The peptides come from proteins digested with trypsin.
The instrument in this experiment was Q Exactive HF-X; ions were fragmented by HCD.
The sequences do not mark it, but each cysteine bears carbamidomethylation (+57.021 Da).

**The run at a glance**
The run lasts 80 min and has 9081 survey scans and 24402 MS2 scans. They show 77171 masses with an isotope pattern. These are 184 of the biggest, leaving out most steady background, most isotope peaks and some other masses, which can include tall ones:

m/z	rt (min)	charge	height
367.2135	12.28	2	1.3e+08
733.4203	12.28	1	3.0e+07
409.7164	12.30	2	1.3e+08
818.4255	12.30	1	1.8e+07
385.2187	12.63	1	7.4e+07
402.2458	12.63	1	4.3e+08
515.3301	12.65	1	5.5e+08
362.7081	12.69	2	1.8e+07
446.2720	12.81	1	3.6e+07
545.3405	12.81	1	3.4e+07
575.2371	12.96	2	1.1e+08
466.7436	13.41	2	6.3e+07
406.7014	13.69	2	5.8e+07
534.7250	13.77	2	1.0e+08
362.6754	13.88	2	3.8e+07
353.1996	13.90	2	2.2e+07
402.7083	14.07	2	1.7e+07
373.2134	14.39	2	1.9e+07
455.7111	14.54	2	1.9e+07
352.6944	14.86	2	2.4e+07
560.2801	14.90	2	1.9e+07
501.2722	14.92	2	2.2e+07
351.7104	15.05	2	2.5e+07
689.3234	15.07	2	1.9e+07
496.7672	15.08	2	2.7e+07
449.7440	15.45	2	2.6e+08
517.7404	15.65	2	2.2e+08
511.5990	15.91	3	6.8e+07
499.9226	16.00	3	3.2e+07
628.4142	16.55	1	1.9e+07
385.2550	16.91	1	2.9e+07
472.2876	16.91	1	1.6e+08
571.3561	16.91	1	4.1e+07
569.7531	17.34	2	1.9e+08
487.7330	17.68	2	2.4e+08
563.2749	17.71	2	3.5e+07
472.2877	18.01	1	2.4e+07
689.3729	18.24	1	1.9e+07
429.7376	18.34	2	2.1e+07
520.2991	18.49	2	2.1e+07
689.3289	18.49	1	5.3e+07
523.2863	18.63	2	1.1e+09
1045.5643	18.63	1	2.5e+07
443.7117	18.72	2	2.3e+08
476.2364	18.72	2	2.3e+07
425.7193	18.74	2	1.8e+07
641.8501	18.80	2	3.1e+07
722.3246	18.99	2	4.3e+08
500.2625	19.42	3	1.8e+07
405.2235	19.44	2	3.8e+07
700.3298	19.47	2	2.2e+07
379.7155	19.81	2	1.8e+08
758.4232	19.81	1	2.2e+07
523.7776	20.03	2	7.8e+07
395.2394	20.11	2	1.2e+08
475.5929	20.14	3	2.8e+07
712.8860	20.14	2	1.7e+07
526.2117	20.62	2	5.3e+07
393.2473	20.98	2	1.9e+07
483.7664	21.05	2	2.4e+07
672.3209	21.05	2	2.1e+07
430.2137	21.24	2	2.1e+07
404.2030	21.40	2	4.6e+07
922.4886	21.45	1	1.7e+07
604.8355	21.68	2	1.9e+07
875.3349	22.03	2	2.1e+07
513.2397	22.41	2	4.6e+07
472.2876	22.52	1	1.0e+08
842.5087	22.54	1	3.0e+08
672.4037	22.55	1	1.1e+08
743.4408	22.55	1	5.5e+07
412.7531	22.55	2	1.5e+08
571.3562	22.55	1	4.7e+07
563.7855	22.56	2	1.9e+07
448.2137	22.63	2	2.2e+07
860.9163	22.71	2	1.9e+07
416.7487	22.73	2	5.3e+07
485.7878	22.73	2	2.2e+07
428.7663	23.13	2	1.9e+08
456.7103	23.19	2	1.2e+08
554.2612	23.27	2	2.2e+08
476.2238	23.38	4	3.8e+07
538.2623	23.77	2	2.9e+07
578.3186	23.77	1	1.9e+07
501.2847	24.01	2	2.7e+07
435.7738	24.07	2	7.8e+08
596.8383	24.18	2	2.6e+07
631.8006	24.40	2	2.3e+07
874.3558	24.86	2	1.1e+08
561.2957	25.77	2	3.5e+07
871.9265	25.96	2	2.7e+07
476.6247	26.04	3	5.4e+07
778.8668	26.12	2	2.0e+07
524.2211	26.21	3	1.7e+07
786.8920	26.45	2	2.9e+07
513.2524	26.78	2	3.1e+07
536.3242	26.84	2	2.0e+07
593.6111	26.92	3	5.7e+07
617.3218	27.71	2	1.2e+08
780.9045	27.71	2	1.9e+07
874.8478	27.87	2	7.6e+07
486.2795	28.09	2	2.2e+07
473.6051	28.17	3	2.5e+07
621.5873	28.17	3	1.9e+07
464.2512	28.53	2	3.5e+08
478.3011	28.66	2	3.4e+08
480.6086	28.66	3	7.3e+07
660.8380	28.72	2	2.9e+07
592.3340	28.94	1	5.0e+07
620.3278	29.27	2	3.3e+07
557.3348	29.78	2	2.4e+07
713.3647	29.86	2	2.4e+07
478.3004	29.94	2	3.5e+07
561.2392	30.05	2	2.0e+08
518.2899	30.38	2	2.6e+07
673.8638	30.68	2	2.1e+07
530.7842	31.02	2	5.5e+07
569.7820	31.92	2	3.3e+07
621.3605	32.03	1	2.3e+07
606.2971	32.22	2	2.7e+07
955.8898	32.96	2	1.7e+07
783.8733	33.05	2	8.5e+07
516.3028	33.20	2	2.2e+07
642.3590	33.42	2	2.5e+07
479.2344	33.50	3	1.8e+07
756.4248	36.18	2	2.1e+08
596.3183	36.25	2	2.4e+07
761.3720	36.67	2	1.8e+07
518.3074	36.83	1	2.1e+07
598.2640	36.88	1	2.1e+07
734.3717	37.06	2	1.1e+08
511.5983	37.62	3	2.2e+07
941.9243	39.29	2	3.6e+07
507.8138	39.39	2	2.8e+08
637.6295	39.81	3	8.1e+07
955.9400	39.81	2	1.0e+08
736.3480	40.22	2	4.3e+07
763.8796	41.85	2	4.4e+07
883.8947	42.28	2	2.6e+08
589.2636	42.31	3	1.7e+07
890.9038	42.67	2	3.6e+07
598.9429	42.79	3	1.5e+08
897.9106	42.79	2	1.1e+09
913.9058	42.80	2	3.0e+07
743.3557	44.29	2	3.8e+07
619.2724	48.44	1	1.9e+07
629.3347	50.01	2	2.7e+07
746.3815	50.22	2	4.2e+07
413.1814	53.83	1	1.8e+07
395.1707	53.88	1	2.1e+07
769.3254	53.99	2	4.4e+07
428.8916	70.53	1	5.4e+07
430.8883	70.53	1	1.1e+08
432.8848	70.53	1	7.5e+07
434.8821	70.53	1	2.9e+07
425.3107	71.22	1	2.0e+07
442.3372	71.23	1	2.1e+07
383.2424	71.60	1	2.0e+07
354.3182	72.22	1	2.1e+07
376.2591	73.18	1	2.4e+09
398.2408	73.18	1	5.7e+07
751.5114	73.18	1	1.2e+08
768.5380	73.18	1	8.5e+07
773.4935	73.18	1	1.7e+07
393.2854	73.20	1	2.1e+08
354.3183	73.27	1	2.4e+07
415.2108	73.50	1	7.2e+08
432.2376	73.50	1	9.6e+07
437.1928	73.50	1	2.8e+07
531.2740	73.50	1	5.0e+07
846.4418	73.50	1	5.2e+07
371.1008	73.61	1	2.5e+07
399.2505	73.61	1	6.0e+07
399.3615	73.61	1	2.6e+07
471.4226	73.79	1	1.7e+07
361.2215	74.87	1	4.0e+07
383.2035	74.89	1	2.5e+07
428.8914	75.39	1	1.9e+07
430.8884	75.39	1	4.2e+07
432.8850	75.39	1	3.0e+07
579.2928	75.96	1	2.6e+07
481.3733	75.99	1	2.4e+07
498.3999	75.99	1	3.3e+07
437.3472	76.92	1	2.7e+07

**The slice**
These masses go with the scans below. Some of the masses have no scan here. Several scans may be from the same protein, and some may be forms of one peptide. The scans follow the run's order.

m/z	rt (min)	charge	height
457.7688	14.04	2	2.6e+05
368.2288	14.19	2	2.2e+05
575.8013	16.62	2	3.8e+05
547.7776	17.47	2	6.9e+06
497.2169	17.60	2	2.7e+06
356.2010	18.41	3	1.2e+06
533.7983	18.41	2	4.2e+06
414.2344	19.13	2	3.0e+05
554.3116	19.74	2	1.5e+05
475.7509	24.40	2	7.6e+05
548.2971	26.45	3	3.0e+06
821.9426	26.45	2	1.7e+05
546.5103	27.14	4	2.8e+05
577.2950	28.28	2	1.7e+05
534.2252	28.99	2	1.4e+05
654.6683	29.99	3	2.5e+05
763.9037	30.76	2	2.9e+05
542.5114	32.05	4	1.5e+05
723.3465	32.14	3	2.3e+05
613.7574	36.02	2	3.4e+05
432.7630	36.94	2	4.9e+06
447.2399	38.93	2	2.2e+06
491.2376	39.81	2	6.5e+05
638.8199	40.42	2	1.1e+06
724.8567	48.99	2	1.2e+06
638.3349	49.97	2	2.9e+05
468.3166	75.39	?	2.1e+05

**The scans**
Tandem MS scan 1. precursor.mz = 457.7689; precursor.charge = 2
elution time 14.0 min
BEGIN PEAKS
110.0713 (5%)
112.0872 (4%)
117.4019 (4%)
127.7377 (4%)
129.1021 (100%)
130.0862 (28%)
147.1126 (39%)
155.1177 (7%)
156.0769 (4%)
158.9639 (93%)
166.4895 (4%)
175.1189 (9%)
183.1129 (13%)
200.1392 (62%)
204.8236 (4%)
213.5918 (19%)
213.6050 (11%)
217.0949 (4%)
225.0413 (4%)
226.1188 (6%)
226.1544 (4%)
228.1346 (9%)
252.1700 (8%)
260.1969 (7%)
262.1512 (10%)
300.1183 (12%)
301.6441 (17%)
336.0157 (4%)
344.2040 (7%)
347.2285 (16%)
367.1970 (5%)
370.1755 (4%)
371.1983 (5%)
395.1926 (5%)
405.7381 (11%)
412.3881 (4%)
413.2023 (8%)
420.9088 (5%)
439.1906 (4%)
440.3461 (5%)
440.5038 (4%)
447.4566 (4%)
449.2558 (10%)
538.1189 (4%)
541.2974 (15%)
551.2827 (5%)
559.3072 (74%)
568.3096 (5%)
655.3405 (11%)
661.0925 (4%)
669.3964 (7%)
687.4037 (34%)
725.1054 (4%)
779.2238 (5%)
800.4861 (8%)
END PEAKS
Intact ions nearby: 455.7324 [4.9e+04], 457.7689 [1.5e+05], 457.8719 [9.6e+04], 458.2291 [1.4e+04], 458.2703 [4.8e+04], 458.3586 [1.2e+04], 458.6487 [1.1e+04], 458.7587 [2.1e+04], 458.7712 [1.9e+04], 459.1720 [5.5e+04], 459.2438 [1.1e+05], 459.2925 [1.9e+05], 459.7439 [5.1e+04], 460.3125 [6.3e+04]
Likeliest peptide: NLKPDSIK - 90%
Peaks accounted for: 147.11: y1, 260.20: y2, 347.23: y3, 559.31: y5, 687.40: y6, 344.20: y6 2+, 800.49: y7, 228.13: b2, 568.31: b5, 655.34: b6, 129.10: y1-H2O, 130.09: y1-NH3, 541.30: y5-H2O, 669.40: y6-H2O, 551.28: b5-NH3, 200.14: a2, 449.26: prec-NH3 2+, 226.15: int(KP), 300.12: int(PDS), 413.20: int(PDSI)

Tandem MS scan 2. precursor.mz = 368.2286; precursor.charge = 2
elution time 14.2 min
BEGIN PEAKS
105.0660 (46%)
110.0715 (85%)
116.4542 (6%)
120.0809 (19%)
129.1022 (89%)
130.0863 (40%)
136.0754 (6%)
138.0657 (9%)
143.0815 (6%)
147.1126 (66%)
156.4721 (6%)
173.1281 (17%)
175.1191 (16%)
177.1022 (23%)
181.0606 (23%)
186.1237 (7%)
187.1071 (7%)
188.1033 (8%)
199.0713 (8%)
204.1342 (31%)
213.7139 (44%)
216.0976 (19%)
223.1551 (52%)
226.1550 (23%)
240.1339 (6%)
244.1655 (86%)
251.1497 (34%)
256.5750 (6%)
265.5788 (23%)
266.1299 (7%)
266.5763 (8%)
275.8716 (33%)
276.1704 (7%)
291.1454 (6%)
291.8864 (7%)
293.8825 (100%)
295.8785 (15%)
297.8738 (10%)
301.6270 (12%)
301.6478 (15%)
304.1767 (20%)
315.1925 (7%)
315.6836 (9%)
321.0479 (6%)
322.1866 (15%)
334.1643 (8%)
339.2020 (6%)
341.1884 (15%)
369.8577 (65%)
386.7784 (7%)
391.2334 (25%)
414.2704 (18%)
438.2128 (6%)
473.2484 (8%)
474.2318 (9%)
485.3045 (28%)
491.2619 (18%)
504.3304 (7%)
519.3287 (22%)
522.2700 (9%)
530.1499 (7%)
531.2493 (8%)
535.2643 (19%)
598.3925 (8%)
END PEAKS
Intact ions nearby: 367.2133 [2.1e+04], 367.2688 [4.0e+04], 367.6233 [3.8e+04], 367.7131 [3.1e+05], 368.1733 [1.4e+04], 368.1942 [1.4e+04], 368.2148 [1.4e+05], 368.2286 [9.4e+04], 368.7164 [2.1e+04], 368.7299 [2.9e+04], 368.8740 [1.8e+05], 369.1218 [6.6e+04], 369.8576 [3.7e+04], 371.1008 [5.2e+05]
Likeliest peptide: HIAPLGK - 99%
Peaks accounted for: 147.11: y1, 204.13: y2, 414.27: y4, 485.30: y5, 598.39: y6, 251.15: b2, 322.19: b3, 129.10: y1-H2O, 130.09: y1-NH3, 186.12: y2-H2O, 187.11: y2-NH3, 304.18: b3-H2O, 223.16: a2, 339.20: int(APLG), 110.07: imm. H

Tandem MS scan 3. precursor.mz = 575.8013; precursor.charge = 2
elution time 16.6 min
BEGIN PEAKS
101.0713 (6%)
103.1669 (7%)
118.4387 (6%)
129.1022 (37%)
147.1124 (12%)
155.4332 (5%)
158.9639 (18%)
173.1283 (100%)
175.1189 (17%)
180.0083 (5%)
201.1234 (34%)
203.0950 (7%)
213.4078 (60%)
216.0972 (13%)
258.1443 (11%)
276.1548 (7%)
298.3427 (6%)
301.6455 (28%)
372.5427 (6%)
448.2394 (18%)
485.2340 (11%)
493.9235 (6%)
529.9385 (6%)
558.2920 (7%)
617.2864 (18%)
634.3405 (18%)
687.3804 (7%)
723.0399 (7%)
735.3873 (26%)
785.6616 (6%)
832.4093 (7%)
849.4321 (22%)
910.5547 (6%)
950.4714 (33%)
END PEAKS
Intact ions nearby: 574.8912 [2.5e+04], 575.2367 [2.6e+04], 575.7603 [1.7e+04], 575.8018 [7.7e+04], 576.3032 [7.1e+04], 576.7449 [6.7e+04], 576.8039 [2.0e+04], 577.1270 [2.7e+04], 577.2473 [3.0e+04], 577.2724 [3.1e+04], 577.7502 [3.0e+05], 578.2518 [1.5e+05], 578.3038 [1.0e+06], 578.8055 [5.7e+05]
Likeliest peptide: SLTNTSVTAEK - 99%
Peaks accounted for: 147.11: y1, 276.15: y2, 448.24: y4, 634.34: y6, 735.39: y7, 849.43: y8, 950.47: y9, 201.12: b2, 129.10: y1-H2O, 258.14: y2-H2O, 832.41: y8-NH3, 173.13: a2, 216.10: int(TN)

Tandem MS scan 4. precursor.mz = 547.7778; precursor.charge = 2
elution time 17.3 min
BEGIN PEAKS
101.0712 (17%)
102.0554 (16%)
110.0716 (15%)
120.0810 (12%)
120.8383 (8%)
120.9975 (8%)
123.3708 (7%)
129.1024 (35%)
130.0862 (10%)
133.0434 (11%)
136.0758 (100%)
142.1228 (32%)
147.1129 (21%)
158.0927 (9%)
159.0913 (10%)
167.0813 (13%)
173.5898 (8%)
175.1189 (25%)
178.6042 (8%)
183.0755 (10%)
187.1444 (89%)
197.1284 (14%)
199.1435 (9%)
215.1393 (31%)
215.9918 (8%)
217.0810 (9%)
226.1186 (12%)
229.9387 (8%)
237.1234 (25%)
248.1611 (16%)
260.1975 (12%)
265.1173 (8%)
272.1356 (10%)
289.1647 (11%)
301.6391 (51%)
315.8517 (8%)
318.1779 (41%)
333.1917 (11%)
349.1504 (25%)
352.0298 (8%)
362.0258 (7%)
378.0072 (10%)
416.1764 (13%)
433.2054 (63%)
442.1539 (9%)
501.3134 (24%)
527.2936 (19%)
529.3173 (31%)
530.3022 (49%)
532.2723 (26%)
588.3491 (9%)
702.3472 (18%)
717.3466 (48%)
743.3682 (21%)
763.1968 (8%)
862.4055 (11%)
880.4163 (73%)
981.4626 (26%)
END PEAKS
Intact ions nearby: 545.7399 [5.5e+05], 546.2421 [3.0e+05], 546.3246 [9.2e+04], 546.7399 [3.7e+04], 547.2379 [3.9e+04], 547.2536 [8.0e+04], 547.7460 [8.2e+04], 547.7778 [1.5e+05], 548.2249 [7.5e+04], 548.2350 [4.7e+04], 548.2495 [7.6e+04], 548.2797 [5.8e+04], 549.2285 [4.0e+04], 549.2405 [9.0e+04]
Likeliest peptide: ITYGQVDGNK - 99%
Peaks accounted for: 147.11: y1, 318.18: y3, 433.21: y4, 532.27: y5, 717.35: y7, 880.42: y8, 981.46: y9, 215.14: b2, 129.10: y1-H2O, 130.09: y1-NH3, 416.18: y4-NH3, 862.41: y8-H2O, 197.13: b2-H2O, 187.14: a2, 237.12: int(TY-CO), 265.12: int(TY), 349.15: int(YGQ), 101.07: imm. Q, 136.08: imm. Y

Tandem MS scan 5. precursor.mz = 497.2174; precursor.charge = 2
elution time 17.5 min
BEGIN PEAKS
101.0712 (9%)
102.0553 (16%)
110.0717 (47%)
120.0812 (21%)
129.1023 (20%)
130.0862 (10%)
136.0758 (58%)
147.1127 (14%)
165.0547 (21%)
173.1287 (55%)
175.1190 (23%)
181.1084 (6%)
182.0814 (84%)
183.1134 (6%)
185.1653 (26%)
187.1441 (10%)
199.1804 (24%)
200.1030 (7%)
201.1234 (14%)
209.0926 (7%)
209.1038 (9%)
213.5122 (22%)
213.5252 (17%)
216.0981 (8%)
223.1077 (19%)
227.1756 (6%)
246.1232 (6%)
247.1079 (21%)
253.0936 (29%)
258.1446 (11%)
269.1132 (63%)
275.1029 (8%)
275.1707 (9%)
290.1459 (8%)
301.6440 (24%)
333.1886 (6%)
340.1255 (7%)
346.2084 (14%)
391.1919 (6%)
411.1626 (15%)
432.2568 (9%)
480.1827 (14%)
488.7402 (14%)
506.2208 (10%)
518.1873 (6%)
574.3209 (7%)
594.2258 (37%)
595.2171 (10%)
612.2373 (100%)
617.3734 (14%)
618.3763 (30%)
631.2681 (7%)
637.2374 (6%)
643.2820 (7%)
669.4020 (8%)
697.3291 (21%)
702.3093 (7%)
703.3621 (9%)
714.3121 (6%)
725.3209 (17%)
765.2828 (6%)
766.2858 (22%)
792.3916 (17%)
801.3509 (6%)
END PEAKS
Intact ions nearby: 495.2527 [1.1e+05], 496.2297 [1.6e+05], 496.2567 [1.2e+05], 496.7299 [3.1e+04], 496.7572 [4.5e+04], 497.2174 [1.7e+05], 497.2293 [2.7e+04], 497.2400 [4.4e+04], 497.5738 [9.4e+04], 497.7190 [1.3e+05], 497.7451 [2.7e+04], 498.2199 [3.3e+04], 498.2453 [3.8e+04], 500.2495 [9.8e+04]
Likeliest peptide: HDSASNISY - 99%
Peaks accounted for: 182.08: y1, 269.11: y2, 253.09: b2, 340.13: b3, 411.16: b4, 612.24: b6, 725.32: b7, 480.18: b5-H2O, 594.23: b6-H2O, 595.22: b6-NH3, 697.33: a7, 173.13: int(IS-CO), 183.11: int(IS-H2O), 201.12: int(IS), 110.07: imm. H, 136.08: imm. Y

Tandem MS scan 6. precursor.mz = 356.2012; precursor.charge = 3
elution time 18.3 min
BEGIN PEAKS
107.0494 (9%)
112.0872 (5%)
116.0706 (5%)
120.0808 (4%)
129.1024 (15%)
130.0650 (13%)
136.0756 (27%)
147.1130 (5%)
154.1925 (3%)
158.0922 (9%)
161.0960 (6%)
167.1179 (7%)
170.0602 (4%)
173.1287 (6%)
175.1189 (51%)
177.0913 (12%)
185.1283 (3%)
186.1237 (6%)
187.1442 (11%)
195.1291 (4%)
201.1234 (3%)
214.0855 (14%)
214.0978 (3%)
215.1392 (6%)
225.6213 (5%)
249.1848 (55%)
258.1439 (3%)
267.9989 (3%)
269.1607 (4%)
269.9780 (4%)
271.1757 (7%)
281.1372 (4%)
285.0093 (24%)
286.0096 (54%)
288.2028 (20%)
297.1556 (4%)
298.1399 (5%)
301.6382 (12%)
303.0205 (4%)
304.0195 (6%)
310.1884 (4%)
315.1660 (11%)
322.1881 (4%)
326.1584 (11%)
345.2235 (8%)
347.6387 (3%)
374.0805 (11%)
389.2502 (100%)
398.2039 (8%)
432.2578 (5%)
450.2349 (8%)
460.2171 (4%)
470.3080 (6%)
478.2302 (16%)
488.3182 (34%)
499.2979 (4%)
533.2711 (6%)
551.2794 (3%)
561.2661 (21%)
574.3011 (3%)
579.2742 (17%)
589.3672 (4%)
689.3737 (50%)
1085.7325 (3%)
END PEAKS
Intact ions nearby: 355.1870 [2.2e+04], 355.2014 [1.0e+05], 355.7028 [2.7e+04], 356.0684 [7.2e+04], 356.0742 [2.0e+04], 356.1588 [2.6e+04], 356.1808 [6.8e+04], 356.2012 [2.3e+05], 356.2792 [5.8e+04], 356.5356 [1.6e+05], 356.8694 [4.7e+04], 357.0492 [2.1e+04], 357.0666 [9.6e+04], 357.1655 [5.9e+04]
Likeliest peptide: KGEYTVTLR - 99%
Peaks accounted for: 175.12: y1, 288.20: y2, 389.25: y3, 195.13: y3 2+, 488.32: y4, 589.37: y5, 186.12: b2, 315.17: b3, 478.23: b4, 579.27: b5, 158.09: y1-NH3, 271.18: y2-NH3, 470.31: y4-H2O, 297.16: b3-H2O, 298.14: b3-NH3, 460.22: b4-H2O, 561.27: b5-H2O, 281.14: b5-H2O 2+, 450.23: a4, 551.28: a5, 173.13: int(TV-CO), 187.14: int(TL-CO), 201.12: int(TV), 215.14: int(TL), 112.09: imm. R-NH3, 136.08: imm. Y

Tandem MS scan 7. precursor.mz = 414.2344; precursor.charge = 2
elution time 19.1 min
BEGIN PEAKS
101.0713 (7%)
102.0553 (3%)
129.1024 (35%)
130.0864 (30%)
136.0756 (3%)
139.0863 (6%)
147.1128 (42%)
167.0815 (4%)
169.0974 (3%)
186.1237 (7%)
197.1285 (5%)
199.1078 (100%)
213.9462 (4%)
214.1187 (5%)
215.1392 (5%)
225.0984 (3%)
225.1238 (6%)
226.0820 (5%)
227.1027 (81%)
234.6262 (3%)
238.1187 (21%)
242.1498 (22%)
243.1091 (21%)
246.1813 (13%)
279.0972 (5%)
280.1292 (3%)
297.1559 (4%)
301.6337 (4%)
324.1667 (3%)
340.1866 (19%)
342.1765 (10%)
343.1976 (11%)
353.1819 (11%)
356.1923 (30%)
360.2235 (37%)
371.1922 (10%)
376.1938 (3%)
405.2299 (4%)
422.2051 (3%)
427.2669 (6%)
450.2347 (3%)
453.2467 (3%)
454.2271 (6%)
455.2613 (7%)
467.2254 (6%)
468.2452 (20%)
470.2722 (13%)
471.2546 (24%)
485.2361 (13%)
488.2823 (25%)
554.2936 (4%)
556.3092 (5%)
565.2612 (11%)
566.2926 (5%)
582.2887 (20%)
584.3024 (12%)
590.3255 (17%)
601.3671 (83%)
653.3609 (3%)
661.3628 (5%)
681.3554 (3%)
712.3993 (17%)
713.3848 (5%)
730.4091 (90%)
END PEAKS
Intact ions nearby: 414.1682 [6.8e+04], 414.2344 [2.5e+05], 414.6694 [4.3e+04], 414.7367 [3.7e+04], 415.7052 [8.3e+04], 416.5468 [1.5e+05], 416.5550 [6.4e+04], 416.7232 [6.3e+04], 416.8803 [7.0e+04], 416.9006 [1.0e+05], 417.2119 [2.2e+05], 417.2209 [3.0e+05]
Likeliest peptide: unidentified

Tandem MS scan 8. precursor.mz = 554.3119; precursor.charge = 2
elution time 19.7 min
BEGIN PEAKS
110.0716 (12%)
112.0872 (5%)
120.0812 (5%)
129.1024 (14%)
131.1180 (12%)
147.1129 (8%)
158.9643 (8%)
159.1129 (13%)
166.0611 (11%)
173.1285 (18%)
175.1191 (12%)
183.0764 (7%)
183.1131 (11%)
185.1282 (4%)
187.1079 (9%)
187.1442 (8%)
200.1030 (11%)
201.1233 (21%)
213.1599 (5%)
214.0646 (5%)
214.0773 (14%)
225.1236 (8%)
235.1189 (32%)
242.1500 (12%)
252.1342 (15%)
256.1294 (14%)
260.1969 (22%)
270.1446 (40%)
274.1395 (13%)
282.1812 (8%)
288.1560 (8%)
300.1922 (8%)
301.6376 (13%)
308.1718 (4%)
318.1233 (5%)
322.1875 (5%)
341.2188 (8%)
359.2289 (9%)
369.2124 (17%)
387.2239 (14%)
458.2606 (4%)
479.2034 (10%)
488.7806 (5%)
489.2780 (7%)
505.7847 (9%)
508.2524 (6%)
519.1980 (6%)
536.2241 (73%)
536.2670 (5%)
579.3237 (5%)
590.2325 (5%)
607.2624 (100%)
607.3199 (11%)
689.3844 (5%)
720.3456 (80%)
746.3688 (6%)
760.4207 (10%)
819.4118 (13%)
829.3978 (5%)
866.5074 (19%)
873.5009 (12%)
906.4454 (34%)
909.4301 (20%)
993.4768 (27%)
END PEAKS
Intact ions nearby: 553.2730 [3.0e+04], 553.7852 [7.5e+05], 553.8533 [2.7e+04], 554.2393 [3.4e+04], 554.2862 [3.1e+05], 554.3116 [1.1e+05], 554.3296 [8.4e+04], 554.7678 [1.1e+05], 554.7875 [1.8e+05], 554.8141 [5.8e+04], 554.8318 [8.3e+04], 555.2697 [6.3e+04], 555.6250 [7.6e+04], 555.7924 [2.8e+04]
Likeliest peptide: PHLAVNTDLK - 90%
Peaks accounted for: 147.11: y1, 260.20: y2, 689.38: y6, 760.42: y7, 873.50: y8, 505.78: y9 2+, 235.12: b2, 129.10: y1-H2O, 458.26: y4-H2O, 110.07: imm. H

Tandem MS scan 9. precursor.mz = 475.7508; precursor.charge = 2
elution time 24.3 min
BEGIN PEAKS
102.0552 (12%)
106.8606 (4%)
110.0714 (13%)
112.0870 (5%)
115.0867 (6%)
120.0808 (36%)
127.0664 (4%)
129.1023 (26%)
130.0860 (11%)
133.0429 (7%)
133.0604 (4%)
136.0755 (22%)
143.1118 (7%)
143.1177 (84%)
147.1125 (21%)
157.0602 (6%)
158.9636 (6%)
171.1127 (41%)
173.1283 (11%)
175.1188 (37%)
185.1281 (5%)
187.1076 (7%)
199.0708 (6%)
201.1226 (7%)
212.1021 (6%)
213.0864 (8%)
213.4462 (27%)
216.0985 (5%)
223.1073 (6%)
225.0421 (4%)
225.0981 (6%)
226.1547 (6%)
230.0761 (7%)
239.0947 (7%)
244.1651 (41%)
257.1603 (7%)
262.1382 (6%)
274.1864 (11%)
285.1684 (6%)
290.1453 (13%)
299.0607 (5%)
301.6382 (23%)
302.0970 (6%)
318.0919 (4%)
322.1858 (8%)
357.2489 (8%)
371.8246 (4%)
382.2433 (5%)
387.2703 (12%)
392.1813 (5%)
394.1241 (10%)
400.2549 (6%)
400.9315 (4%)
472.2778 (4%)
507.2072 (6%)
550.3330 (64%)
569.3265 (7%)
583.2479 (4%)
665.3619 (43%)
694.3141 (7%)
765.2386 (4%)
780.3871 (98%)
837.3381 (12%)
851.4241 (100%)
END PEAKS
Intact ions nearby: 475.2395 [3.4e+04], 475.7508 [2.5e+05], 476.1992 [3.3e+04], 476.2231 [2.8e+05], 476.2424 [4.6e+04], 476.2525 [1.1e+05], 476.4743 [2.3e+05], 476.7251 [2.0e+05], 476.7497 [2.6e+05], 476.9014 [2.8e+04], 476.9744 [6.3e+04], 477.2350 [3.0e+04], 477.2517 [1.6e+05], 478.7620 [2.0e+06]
Likeliest peptide: VADDYLVR - 99%
Peaks accounted for: 175.12: y1, 274.19: y2, 387.27: y3, 550.33: y4, 665.36: y5, 780.39: y6, 851.42: y7, 171.11: b2, 257.16: y2-NH3, 143.12: a2, 302.10: int(ADD), 392.18: int(DYL), 394.12: int(DDY), 507.21: int(DDYL), 112.09: imm. R-NH3, 136.08: imm. Y

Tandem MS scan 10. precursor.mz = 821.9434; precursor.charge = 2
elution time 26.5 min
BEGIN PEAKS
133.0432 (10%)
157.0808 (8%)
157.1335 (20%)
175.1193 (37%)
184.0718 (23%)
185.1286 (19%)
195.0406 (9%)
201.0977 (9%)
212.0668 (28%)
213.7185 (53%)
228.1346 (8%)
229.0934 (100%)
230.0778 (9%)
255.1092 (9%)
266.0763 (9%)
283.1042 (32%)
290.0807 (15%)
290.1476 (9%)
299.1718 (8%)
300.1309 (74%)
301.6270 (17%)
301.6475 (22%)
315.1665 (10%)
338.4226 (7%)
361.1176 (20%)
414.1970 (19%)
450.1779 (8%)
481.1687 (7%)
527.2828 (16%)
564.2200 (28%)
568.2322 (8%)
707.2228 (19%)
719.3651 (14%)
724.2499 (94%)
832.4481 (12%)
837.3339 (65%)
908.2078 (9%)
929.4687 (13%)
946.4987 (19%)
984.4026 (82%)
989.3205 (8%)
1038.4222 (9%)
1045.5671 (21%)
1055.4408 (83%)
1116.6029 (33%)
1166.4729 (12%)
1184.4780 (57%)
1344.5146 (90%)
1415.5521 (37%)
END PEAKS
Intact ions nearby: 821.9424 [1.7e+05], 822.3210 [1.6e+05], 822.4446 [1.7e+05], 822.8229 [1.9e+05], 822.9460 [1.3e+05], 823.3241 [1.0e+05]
Likeliest peptide: AIDNLAVNLSNENKK - 90%
Peaks accounted for: 719.37: y6, 832.45: y7, 946.50: y8, 1045.57: y9, 1116.60: y10, 185.13: b2, 414.20: b4, 527.28: b5, 929.47: y8-NH3, 157.13: a2

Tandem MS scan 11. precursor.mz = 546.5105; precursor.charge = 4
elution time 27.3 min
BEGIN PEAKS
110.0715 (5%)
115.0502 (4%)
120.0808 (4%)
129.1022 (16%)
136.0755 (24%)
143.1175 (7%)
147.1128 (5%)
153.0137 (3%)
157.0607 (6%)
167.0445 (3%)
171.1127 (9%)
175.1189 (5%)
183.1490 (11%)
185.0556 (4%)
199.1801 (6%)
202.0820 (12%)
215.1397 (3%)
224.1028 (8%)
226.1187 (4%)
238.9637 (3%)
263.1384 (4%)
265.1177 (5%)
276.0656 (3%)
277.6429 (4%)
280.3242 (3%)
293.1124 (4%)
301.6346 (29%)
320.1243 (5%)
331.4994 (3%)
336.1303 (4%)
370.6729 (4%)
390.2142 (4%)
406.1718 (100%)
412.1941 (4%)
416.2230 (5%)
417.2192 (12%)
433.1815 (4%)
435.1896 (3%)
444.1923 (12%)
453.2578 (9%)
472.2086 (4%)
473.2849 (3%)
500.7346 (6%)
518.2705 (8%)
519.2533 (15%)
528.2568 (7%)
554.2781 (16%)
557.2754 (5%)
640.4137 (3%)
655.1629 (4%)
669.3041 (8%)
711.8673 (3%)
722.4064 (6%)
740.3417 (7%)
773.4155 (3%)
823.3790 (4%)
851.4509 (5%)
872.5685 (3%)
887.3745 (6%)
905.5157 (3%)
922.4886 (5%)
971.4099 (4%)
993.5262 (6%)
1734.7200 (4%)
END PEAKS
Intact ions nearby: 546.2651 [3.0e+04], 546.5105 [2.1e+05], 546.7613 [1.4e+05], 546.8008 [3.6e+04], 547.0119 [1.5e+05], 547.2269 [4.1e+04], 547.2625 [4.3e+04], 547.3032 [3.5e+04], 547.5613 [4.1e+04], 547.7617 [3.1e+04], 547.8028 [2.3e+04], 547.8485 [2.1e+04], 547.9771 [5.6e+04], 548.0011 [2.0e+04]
Likeliest peptide: SNYEADKYVLIM[Oxidation]AN[Deamidated]HGGGAR - 99%
Peaks accounted for: 175.12: y1, 417.22: y5, 554.28: y6, 277.64: y6 2+, 669.30: y7, 740.34: y8, 370.67: y8 2+, 887.37: y9, 444.19: y9 2+, 500.73: y10 2+, 557.28: y11 2+, 202.08: b2, 971.41: b8, 823.38: y9-CH4SO, 412.19: y9-CH4SO 2+, 185.06: b2-NH3, 110.07: imm. H, 136.08: imm. Y

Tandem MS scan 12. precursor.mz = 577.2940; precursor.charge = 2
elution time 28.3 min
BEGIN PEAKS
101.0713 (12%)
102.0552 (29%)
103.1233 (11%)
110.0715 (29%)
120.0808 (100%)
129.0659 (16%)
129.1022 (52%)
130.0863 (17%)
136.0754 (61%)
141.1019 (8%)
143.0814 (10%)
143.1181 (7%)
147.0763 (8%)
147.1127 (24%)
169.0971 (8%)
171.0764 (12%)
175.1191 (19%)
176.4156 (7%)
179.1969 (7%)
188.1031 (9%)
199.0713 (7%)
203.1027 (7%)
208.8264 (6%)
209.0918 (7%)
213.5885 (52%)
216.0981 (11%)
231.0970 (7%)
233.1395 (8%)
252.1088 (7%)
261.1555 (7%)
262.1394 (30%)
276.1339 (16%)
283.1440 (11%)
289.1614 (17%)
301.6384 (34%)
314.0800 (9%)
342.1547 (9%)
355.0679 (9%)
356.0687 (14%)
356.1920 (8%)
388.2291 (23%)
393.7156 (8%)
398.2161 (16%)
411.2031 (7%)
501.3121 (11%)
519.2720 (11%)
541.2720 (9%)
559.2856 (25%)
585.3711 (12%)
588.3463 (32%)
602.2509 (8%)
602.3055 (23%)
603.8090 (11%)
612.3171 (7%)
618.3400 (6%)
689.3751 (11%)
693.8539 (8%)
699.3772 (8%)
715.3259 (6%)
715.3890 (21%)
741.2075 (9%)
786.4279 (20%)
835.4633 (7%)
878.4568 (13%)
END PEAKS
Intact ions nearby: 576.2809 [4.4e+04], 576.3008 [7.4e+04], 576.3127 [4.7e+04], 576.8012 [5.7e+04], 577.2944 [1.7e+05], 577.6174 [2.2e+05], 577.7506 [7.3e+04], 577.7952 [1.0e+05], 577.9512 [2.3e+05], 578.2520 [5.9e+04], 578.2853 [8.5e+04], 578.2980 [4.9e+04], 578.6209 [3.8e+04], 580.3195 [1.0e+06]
Likeliest peptide: AGFYLGFHNK - 99%
Peaks accounted for: 147.11: y1, 261.16: y2, 398.22: y3, 602.31: y5, 715.39: y6, 878.46: y7, 129.07: b2, 276.13: b3, 129.10: y1-H2O, 130.09: y1-NH3, 101.07: a2, 342.15: int(GFH), 110.07: imm. H, 120.08: imm. F, 136.08: imm. Y

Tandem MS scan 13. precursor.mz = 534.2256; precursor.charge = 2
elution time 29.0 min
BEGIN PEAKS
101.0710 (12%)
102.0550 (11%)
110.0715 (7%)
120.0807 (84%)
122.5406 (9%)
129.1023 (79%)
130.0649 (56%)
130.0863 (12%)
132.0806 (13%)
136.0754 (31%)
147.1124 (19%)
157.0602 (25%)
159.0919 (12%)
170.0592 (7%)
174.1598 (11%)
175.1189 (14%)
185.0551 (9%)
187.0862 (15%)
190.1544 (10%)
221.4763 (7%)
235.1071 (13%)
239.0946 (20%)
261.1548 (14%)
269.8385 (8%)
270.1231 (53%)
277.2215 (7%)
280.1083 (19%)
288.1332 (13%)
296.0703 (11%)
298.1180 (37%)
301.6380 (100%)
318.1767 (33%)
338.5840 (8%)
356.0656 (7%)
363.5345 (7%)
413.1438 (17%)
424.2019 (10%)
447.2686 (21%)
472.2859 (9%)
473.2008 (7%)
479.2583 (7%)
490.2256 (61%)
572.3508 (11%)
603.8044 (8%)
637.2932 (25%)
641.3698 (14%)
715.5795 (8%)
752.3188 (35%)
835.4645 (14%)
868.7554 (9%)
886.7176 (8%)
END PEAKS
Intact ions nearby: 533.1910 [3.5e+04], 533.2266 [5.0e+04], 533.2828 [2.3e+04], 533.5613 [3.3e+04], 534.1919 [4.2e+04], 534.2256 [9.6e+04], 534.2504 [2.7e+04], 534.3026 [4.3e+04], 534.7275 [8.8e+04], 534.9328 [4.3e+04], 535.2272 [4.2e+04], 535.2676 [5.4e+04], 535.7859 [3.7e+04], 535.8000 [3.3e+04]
Likeliest peptide: EWDFGDGNK - 99%
Peaks accounted for: 147.11: y1, 261.15: y2, 318.18: y3, 490.23: y5, 637.29: y6, 752.32: y7, 129.10: y1-H2O, 130.09: y1-NH3, 473.20: y5-NH3, 298.12: b2-H2O, 413.14: b3-H2O, 102.06: a1, 288.13: a2, 120.08: imm. F, 159.09: imm. W

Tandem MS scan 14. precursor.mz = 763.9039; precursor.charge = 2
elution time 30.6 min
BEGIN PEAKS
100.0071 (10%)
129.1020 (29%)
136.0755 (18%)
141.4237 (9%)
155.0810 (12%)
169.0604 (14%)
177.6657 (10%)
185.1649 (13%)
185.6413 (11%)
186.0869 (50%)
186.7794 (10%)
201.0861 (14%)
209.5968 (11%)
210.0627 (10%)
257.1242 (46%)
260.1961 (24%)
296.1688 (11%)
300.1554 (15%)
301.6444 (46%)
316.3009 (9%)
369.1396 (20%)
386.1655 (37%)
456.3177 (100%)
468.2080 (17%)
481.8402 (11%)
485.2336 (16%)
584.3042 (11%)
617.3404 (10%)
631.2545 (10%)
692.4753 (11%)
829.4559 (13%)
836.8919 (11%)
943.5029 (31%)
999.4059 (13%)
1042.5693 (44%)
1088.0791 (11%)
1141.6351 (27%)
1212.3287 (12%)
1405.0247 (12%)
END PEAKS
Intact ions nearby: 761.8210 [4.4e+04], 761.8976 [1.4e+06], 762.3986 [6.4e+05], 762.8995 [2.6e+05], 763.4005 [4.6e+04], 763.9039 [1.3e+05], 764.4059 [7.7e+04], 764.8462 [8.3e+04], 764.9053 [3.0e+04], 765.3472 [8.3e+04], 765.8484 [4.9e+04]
Likeliest peptide: ANAEVVNNCVPVLK - 99%
Peaks accounted for: 260.20: y2, 456.32: y4, 829.46: y7, 943.50: y8, 1042.57: y9, 1141.64: y10, 186.09: b2, 257.12: b3, 386.17: b4, 485.23: b5, 584.30: b6, 129.10: y1-H2O, 169.06: b2-NH3, 369.14: b4-NH3, 468.21: b5-NH3, 201.09: int(AE), 300.16: int(AEV)

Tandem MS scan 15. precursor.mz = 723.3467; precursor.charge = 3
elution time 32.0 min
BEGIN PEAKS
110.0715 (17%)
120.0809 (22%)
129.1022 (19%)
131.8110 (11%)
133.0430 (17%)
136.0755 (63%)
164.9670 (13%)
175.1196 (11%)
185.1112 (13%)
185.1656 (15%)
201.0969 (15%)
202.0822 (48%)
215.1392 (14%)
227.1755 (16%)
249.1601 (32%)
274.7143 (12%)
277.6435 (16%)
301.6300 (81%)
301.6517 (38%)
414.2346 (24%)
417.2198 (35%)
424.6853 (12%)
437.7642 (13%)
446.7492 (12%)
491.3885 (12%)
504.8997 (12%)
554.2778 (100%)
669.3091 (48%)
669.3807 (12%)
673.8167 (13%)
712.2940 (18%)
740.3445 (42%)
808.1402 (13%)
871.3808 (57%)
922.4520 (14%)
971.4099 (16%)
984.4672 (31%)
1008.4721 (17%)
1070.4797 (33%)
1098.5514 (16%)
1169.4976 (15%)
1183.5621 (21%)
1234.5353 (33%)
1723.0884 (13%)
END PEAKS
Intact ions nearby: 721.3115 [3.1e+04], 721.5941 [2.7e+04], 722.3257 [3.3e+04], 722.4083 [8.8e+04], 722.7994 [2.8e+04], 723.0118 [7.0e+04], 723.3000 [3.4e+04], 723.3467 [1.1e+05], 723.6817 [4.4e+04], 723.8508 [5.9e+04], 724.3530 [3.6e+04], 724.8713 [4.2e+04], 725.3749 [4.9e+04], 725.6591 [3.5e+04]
Likeliest peptide: SNYEADKYVLIMAN[Deamidated]HGGGAR at M+1 - 80%
Peaks accounted for: 175.12: y1, 417.22: y5, 554.28: y6, 277.64: y6 2+, 669.31: y7, 740.34: y8, 871.38: y9, 984.47: y10, 202.08: b2, 971.41: b8, 1070.48: b9, 1183.56: b10, 227.18: int(LI), 110.07: imm. H, 136.08: imm. Y

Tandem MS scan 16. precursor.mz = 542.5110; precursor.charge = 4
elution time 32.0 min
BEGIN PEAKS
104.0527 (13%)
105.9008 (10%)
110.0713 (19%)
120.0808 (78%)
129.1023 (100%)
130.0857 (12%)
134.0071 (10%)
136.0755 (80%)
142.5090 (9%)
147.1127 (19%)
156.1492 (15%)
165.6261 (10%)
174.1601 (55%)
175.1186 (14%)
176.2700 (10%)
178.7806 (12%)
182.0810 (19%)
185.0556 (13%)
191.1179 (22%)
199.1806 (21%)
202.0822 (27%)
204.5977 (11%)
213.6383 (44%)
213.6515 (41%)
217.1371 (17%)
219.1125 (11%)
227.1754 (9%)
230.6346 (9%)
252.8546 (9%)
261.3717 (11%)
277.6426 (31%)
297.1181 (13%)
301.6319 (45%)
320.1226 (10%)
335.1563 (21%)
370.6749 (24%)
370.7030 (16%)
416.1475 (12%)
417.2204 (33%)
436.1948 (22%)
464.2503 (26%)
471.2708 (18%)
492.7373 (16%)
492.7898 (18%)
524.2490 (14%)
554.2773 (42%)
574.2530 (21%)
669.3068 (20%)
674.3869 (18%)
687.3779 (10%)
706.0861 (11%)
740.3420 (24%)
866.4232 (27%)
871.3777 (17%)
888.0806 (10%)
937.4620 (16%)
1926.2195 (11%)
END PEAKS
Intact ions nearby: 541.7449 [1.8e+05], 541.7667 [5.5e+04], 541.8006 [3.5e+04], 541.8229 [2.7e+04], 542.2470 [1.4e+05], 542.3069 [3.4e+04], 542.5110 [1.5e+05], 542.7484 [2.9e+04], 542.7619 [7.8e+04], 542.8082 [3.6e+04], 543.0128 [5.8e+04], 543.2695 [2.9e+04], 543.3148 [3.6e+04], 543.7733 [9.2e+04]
Against scan 11, this peptide measures about 16.00 Da lighter. The peaks in common include scan 11's b2, y1, y5, y6, y6 2+, y7, y8 and y8 2+. Shifted by that mass, divided by the ion's charge: that scan's y9 to 871.38, y9 2+ to 436.19, y10 2+ to 492.74.
Likeliest peptide: SNYEADKYVLIMAN[Deamidated]HGGGAR - 90%
Peaks accounted for: 175.12: y1, 417.22: y5, 554.28: y6, 277.64: y6 2+, 669.31: y7, 335.16: y7 2+, 740.34: y8, 370.67: y8 2+, 871.38: y9, 436.19: y9 2+, 492.74: y10 2+, 202.08: b2, 185.06: b2-NH3, 104.05: imm. M, 110.07: imm. H, 136.08: imm. Y

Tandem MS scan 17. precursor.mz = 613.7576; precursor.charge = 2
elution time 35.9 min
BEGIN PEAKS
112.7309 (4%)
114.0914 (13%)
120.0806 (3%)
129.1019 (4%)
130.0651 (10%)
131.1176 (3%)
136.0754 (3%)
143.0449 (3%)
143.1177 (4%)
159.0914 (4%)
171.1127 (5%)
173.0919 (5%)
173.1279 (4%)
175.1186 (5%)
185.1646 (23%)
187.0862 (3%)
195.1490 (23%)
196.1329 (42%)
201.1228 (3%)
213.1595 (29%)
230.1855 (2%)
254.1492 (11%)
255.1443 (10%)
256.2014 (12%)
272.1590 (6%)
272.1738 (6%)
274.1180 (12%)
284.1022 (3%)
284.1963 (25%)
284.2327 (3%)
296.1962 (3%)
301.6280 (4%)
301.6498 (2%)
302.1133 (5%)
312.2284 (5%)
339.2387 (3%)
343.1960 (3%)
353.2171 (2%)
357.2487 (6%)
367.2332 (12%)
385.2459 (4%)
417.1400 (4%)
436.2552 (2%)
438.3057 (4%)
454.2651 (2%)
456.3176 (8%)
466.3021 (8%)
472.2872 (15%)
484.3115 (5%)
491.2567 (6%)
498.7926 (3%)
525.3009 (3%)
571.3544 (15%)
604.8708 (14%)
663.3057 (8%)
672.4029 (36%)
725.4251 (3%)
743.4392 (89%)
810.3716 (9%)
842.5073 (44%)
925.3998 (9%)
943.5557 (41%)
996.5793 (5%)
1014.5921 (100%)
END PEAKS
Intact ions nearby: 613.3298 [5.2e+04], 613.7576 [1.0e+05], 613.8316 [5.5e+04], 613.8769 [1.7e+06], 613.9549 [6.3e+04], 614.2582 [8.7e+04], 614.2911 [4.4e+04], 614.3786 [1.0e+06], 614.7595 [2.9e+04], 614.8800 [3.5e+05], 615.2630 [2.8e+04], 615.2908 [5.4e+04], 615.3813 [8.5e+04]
Likeliest peptide: DWDFGDGATSR - 75%
Peaks accounted for: 175.12: y1, 491.26: y5, 663.31: y7, 810.37: y8, 925.40: y9, 302.11: b2, 417.14: b3, 284.10: b2-H2O, 274.12: a2, 120.08: imm. F, 159.09: imm. W

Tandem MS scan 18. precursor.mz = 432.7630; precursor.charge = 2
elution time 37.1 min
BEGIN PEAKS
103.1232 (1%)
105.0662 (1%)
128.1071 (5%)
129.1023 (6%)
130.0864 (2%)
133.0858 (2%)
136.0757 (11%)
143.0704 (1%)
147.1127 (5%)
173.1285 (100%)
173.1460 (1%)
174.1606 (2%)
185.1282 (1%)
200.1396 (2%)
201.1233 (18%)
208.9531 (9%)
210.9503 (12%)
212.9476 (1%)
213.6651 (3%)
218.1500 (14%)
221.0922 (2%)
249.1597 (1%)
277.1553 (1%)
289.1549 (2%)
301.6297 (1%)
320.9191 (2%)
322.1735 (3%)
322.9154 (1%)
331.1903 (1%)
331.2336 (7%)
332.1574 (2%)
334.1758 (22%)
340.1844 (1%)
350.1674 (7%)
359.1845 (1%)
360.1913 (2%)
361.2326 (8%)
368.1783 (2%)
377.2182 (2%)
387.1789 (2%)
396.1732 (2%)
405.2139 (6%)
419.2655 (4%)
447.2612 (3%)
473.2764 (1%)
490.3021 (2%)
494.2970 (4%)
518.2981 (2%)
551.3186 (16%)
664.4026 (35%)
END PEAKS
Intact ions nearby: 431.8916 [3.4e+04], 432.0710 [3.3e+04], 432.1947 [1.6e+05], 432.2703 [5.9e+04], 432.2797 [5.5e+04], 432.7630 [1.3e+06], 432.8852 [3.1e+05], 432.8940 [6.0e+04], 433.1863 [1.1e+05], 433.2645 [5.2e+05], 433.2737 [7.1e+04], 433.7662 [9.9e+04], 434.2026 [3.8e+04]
Likeliest peptide: SILGYLAK - 95%
Peaks accounted for: 147.11: y1, 218.15: y2, 331.23: y3, 494.30: y4, 551.32: y5, 664.40: y6, 201.12: b2, 129.10: y1-H2O, 130.09: y1-NH3, 200.14: y2-H2O, 173.13: a2, 185.13: int(LA), 221.09: int(GY), 249.16: int(YL-CO), 277.16: int(YL), 334.18: int(LGY), 405.21: int(GYLA), 447.26: int(ILGY), 136.08: imm. Y

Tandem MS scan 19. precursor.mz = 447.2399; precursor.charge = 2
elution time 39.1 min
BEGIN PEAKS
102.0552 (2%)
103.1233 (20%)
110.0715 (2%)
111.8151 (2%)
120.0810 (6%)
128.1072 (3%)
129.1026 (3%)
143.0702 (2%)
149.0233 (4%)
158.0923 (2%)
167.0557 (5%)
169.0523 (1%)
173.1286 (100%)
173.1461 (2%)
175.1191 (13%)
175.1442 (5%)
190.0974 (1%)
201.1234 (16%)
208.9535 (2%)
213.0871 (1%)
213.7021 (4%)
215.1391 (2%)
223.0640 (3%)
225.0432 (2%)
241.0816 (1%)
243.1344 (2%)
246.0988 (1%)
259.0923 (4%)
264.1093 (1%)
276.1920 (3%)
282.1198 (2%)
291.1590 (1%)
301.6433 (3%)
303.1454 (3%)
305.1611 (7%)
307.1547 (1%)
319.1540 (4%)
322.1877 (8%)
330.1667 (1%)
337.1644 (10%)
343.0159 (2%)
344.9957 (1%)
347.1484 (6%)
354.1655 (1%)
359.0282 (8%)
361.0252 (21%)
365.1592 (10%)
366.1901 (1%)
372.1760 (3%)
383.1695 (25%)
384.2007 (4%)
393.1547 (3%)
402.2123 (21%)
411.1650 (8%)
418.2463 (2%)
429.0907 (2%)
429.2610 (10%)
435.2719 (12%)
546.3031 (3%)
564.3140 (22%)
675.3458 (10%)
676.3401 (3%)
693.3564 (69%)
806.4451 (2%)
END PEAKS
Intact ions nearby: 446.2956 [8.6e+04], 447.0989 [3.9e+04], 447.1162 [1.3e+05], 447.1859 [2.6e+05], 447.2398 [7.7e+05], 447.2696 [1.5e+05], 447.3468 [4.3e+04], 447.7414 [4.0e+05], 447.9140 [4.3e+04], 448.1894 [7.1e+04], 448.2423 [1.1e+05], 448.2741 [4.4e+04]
Likeliest peptide: SLEELFR - 99%
Peaks accounted for: 175.12: y1, 322.19: y2, 435.27: y3, 564.31: y4, 693.36: y5, 806.45: y6, 201.12: b2, 330.17: b3, 158.09: y1-NH3, 305.16: y2-NH3, 418.25: y3-NH3, 546.30: y4-H2O, 675.35: y5-H2O, 173.13: a2, 215.14: int(LE-CO), 241.08: int(EE-H2O), 243.13: int(LE), 259.09: int(EE), 354.17: int(LEE-H2O), 372.18: int(LEE), 102.06: imm. E, 120.08: imm. F

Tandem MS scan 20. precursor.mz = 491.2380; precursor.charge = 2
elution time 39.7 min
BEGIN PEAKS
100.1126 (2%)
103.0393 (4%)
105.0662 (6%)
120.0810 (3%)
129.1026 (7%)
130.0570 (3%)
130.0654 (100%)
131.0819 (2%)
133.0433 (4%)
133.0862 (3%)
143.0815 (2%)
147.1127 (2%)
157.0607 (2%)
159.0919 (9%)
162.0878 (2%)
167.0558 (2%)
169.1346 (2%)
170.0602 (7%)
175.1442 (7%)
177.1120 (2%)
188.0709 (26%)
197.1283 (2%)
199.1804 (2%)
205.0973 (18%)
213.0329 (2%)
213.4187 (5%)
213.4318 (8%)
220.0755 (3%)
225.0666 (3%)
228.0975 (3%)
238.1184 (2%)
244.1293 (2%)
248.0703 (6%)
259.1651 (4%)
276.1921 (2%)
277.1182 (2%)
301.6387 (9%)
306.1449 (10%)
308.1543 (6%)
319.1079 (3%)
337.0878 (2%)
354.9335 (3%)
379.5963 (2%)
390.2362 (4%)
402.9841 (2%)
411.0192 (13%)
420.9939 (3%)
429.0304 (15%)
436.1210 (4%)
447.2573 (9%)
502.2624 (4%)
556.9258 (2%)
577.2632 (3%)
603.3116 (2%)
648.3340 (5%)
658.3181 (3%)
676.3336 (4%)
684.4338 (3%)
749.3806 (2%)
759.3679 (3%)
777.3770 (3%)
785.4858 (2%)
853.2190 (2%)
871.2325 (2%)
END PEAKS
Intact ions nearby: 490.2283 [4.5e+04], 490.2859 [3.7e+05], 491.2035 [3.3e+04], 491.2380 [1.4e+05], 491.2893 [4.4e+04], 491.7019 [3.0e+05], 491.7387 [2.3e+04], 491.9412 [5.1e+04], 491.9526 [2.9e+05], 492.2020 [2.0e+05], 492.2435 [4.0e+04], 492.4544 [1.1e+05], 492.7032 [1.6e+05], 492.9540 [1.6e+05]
Likeliest peptide: KDEFGVTW - 70%
Peaks accounted for: 205.10: y1, 306.14: y2, 244.13: b2, 577.26: b5, 676.33: b6, 777.38: b7, 658.32: b6-H2O, 759.37: b7-H2O, 648.33: a6, 749.38: a7, 120.08: imm. F, 159.09: imm. W

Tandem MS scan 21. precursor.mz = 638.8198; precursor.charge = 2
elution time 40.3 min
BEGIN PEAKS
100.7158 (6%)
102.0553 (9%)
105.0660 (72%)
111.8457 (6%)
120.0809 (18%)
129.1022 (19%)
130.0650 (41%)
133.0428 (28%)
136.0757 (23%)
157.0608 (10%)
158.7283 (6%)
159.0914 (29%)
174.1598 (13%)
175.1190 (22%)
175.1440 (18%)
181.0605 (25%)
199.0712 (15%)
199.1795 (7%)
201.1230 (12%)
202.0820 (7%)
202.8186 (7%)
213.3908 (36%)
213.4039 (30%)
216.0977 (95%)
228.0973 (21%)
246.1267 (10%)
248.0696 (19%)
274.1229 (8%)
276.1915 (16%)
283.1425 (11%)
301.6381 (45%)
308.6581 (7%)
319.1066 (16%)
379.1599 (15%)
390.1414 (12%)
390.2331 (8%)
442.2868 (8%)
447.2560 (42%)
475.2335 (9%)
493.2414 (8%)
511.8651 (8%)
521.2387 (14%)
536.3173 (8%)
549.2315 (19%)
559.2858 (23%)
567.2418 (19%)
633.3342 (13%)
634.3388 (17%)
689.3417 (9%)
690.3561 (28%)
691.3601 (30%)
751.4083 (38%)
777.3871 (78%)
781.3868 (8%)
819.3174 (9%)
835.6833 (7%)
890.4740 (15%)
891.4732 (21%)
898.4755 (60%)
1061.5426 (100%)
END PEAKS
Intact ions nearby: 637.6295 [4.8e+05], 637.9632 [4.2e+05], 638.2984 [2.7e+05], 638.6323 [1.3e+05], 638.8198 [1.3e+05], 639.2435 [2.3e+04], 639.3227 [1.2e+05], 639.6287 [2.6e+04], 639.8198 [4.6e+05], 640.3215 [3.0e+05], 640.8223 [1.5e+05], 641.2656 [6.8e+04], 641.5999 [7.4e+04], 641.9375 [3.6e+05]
Likeliest peptide: SQYFNTFTLR - 99%
Peaks accounted for: 175.12: y1, 536.32: y4, 751.41: y6, 898.48: y7, 1061.54: y8, 216.10: b2, 379.16: b3, 199.07: b2-NH3, 120.08: imm. F, 136.08: imm. Y

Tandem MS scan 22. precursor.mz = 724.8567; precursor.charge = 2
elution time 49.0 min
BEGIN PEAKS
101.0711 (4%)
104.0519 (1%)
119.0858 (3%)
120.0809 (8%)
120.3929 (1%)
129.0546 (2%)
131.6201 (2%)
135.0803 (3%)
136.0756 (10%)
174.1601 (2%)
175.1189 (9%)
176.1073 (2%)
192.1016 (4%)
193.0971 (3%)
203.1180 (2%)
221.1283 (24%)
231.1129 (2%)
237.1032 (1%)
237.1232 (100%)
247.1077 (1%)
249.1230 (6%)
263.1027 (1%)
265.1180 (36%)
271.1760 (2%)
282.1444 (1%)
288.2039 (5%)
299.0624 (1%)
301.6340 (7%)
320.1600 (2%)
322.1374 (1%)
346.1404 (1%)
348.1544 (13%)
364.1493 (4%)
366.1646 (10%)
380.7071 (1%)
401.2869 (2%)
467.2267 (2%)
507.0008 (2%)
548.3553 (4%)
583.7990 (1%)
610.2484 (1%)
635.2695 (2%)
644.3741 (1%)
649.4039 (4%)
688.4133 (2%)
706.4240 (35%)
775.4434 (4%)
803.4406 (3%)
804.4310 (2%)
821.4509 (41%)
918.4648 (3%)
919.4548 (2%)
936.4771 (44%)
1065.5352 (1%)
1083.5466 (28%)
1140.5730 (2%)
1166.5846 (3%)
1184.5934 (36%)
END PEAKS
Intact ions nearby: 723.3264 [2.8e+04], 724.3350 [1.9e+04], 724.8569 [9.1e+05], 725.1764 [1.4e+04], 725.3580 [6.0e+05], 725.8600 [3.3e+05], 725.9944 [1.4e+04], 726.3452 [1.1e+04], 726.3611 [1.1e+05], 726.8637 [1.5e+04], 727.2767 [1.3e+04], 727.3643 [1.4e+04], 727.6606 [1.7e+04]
Likeliest peptide: TYTFDN[Deamidated]GTFIIR - 99%
Peaks accounted for: 175.12: y1, 288.20: y2, 401.29: y3, 548.36: y4, 649.40: y5, 706.42: y6, 821.45: y7, 936.48: y8, 1083.55: y9, 1184.59: y10, 265.12: b2, 366.16: b3, 271.18: y2-NH3, 688.41: y6-H2O, 803.44: y7-H2O, 804.43: y7-NH3, 918.46: y8-H2O, 919.45: y8-NH3, 1065.54: y9-H2O, 1166.58: y10-H2O, 583.80: y10-H2O 2+, 247.11: b2-H2O, 348.15: b3-H2O, 610.25: b5-H2O, 237.12: a2, 221.13: int(TF-CO), 231.11: int(TF-H2O), 249.12: int(TF), 263.10: int(FD), 346.14: int(TFD-H2O), 364.15: int(TFD), 120.08: imm. F, 136.08: imm. Y

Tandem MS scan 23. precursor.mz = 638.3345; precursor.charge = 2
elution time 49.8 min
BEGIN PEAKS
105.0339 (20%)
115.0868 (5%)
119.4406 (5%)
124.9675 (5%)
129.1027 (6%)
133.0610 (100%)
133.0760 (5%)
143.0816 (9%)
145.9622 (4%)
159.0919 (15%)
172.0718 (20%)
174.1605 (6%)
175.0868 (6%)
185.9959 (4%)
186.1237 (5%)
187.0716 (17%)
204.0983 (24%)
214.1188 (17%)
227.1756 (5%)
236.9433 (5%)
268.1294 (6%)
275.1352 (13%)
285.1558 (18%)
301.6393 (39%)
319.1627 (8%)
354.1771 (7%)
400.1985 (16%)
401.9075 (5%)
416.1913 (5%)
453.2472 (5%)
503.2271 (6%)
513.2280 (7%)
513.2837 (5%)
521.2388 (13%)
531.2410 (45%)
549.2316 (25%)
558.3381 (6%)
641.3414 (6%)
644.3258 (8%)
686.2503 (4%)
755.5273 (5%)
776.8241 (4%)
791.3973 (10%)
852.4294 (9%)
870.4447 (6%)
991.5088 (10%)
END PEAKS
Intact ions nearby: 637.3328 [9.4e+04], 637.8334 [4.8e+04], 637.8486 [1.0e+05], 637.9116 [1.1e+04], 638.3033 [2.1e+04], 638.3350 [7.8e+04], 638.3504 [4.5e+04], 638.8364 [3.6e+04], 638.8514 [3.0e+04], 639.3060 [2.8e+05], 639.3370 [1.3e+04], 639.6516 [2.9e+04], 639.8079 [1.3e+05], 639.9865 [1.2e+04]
Likeliest peptide: NGLSIFLPN[Deamidated]GDK - 98%
Peaks accounted for: 319.16: y3, 531.24: y5, 644.33: y6, 791.40: y7, 991.51: y9, 172.07: b2, 285.16: b3, 129.10: y1-H2O, 513.23: y5-H2O, 268.13: b3-NH3, 354.18: b4-H2O

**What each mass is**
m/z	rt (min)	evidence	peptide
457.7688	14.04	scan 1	NLKPDSIK
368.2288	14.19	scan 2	HIAPLGK
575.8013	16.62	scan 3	SLTNTSVTAEK
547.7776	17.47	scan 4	ITYGQVDGNK
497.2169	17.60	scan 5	HDSASNISY
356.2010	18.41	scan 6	KGEYTVTLR
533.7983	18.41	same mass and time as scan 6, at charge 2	KGEYTVTLR
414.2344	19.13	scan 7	unknown
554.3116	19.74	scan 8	PHLAVNTDLK
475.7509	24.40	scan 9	VADDYLVR
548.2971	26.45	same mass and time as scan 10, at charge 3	AIDNLAVNLSNENKK
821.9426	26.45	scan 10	AIDNLAVNLSNENKK
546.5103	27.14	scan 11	SNYEADKYVLIM[Oxidation]AN[Deamidated]HGGGAR
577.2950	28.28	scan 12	AGFYLGFHNK
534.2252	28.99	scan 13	EWDFGDGNK
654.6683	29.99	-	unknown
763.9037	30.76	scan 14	ANAEVVNNCVPVLK
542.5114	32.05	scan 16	SNYEADKYVLIMAN[Deamidated]HGGGAR
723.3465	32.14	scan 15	SNYEADKYVLIMAN[Deamidated]HGGGAR at M+1 (uncertain)
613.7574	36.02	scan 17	DWDFGDGATSR (uncertain)
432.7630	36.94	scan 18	SILGYLAK
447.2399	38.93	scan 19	SLEELFR
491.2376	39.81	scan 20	KDEFGVTW (uncertain)
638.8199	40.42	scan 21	SQYFNTFTLR
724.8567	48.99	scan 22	TYTFDN[Deamidated]GTFIIR
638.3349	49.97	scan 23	NGLSIFLPN[Deamidated]GDK
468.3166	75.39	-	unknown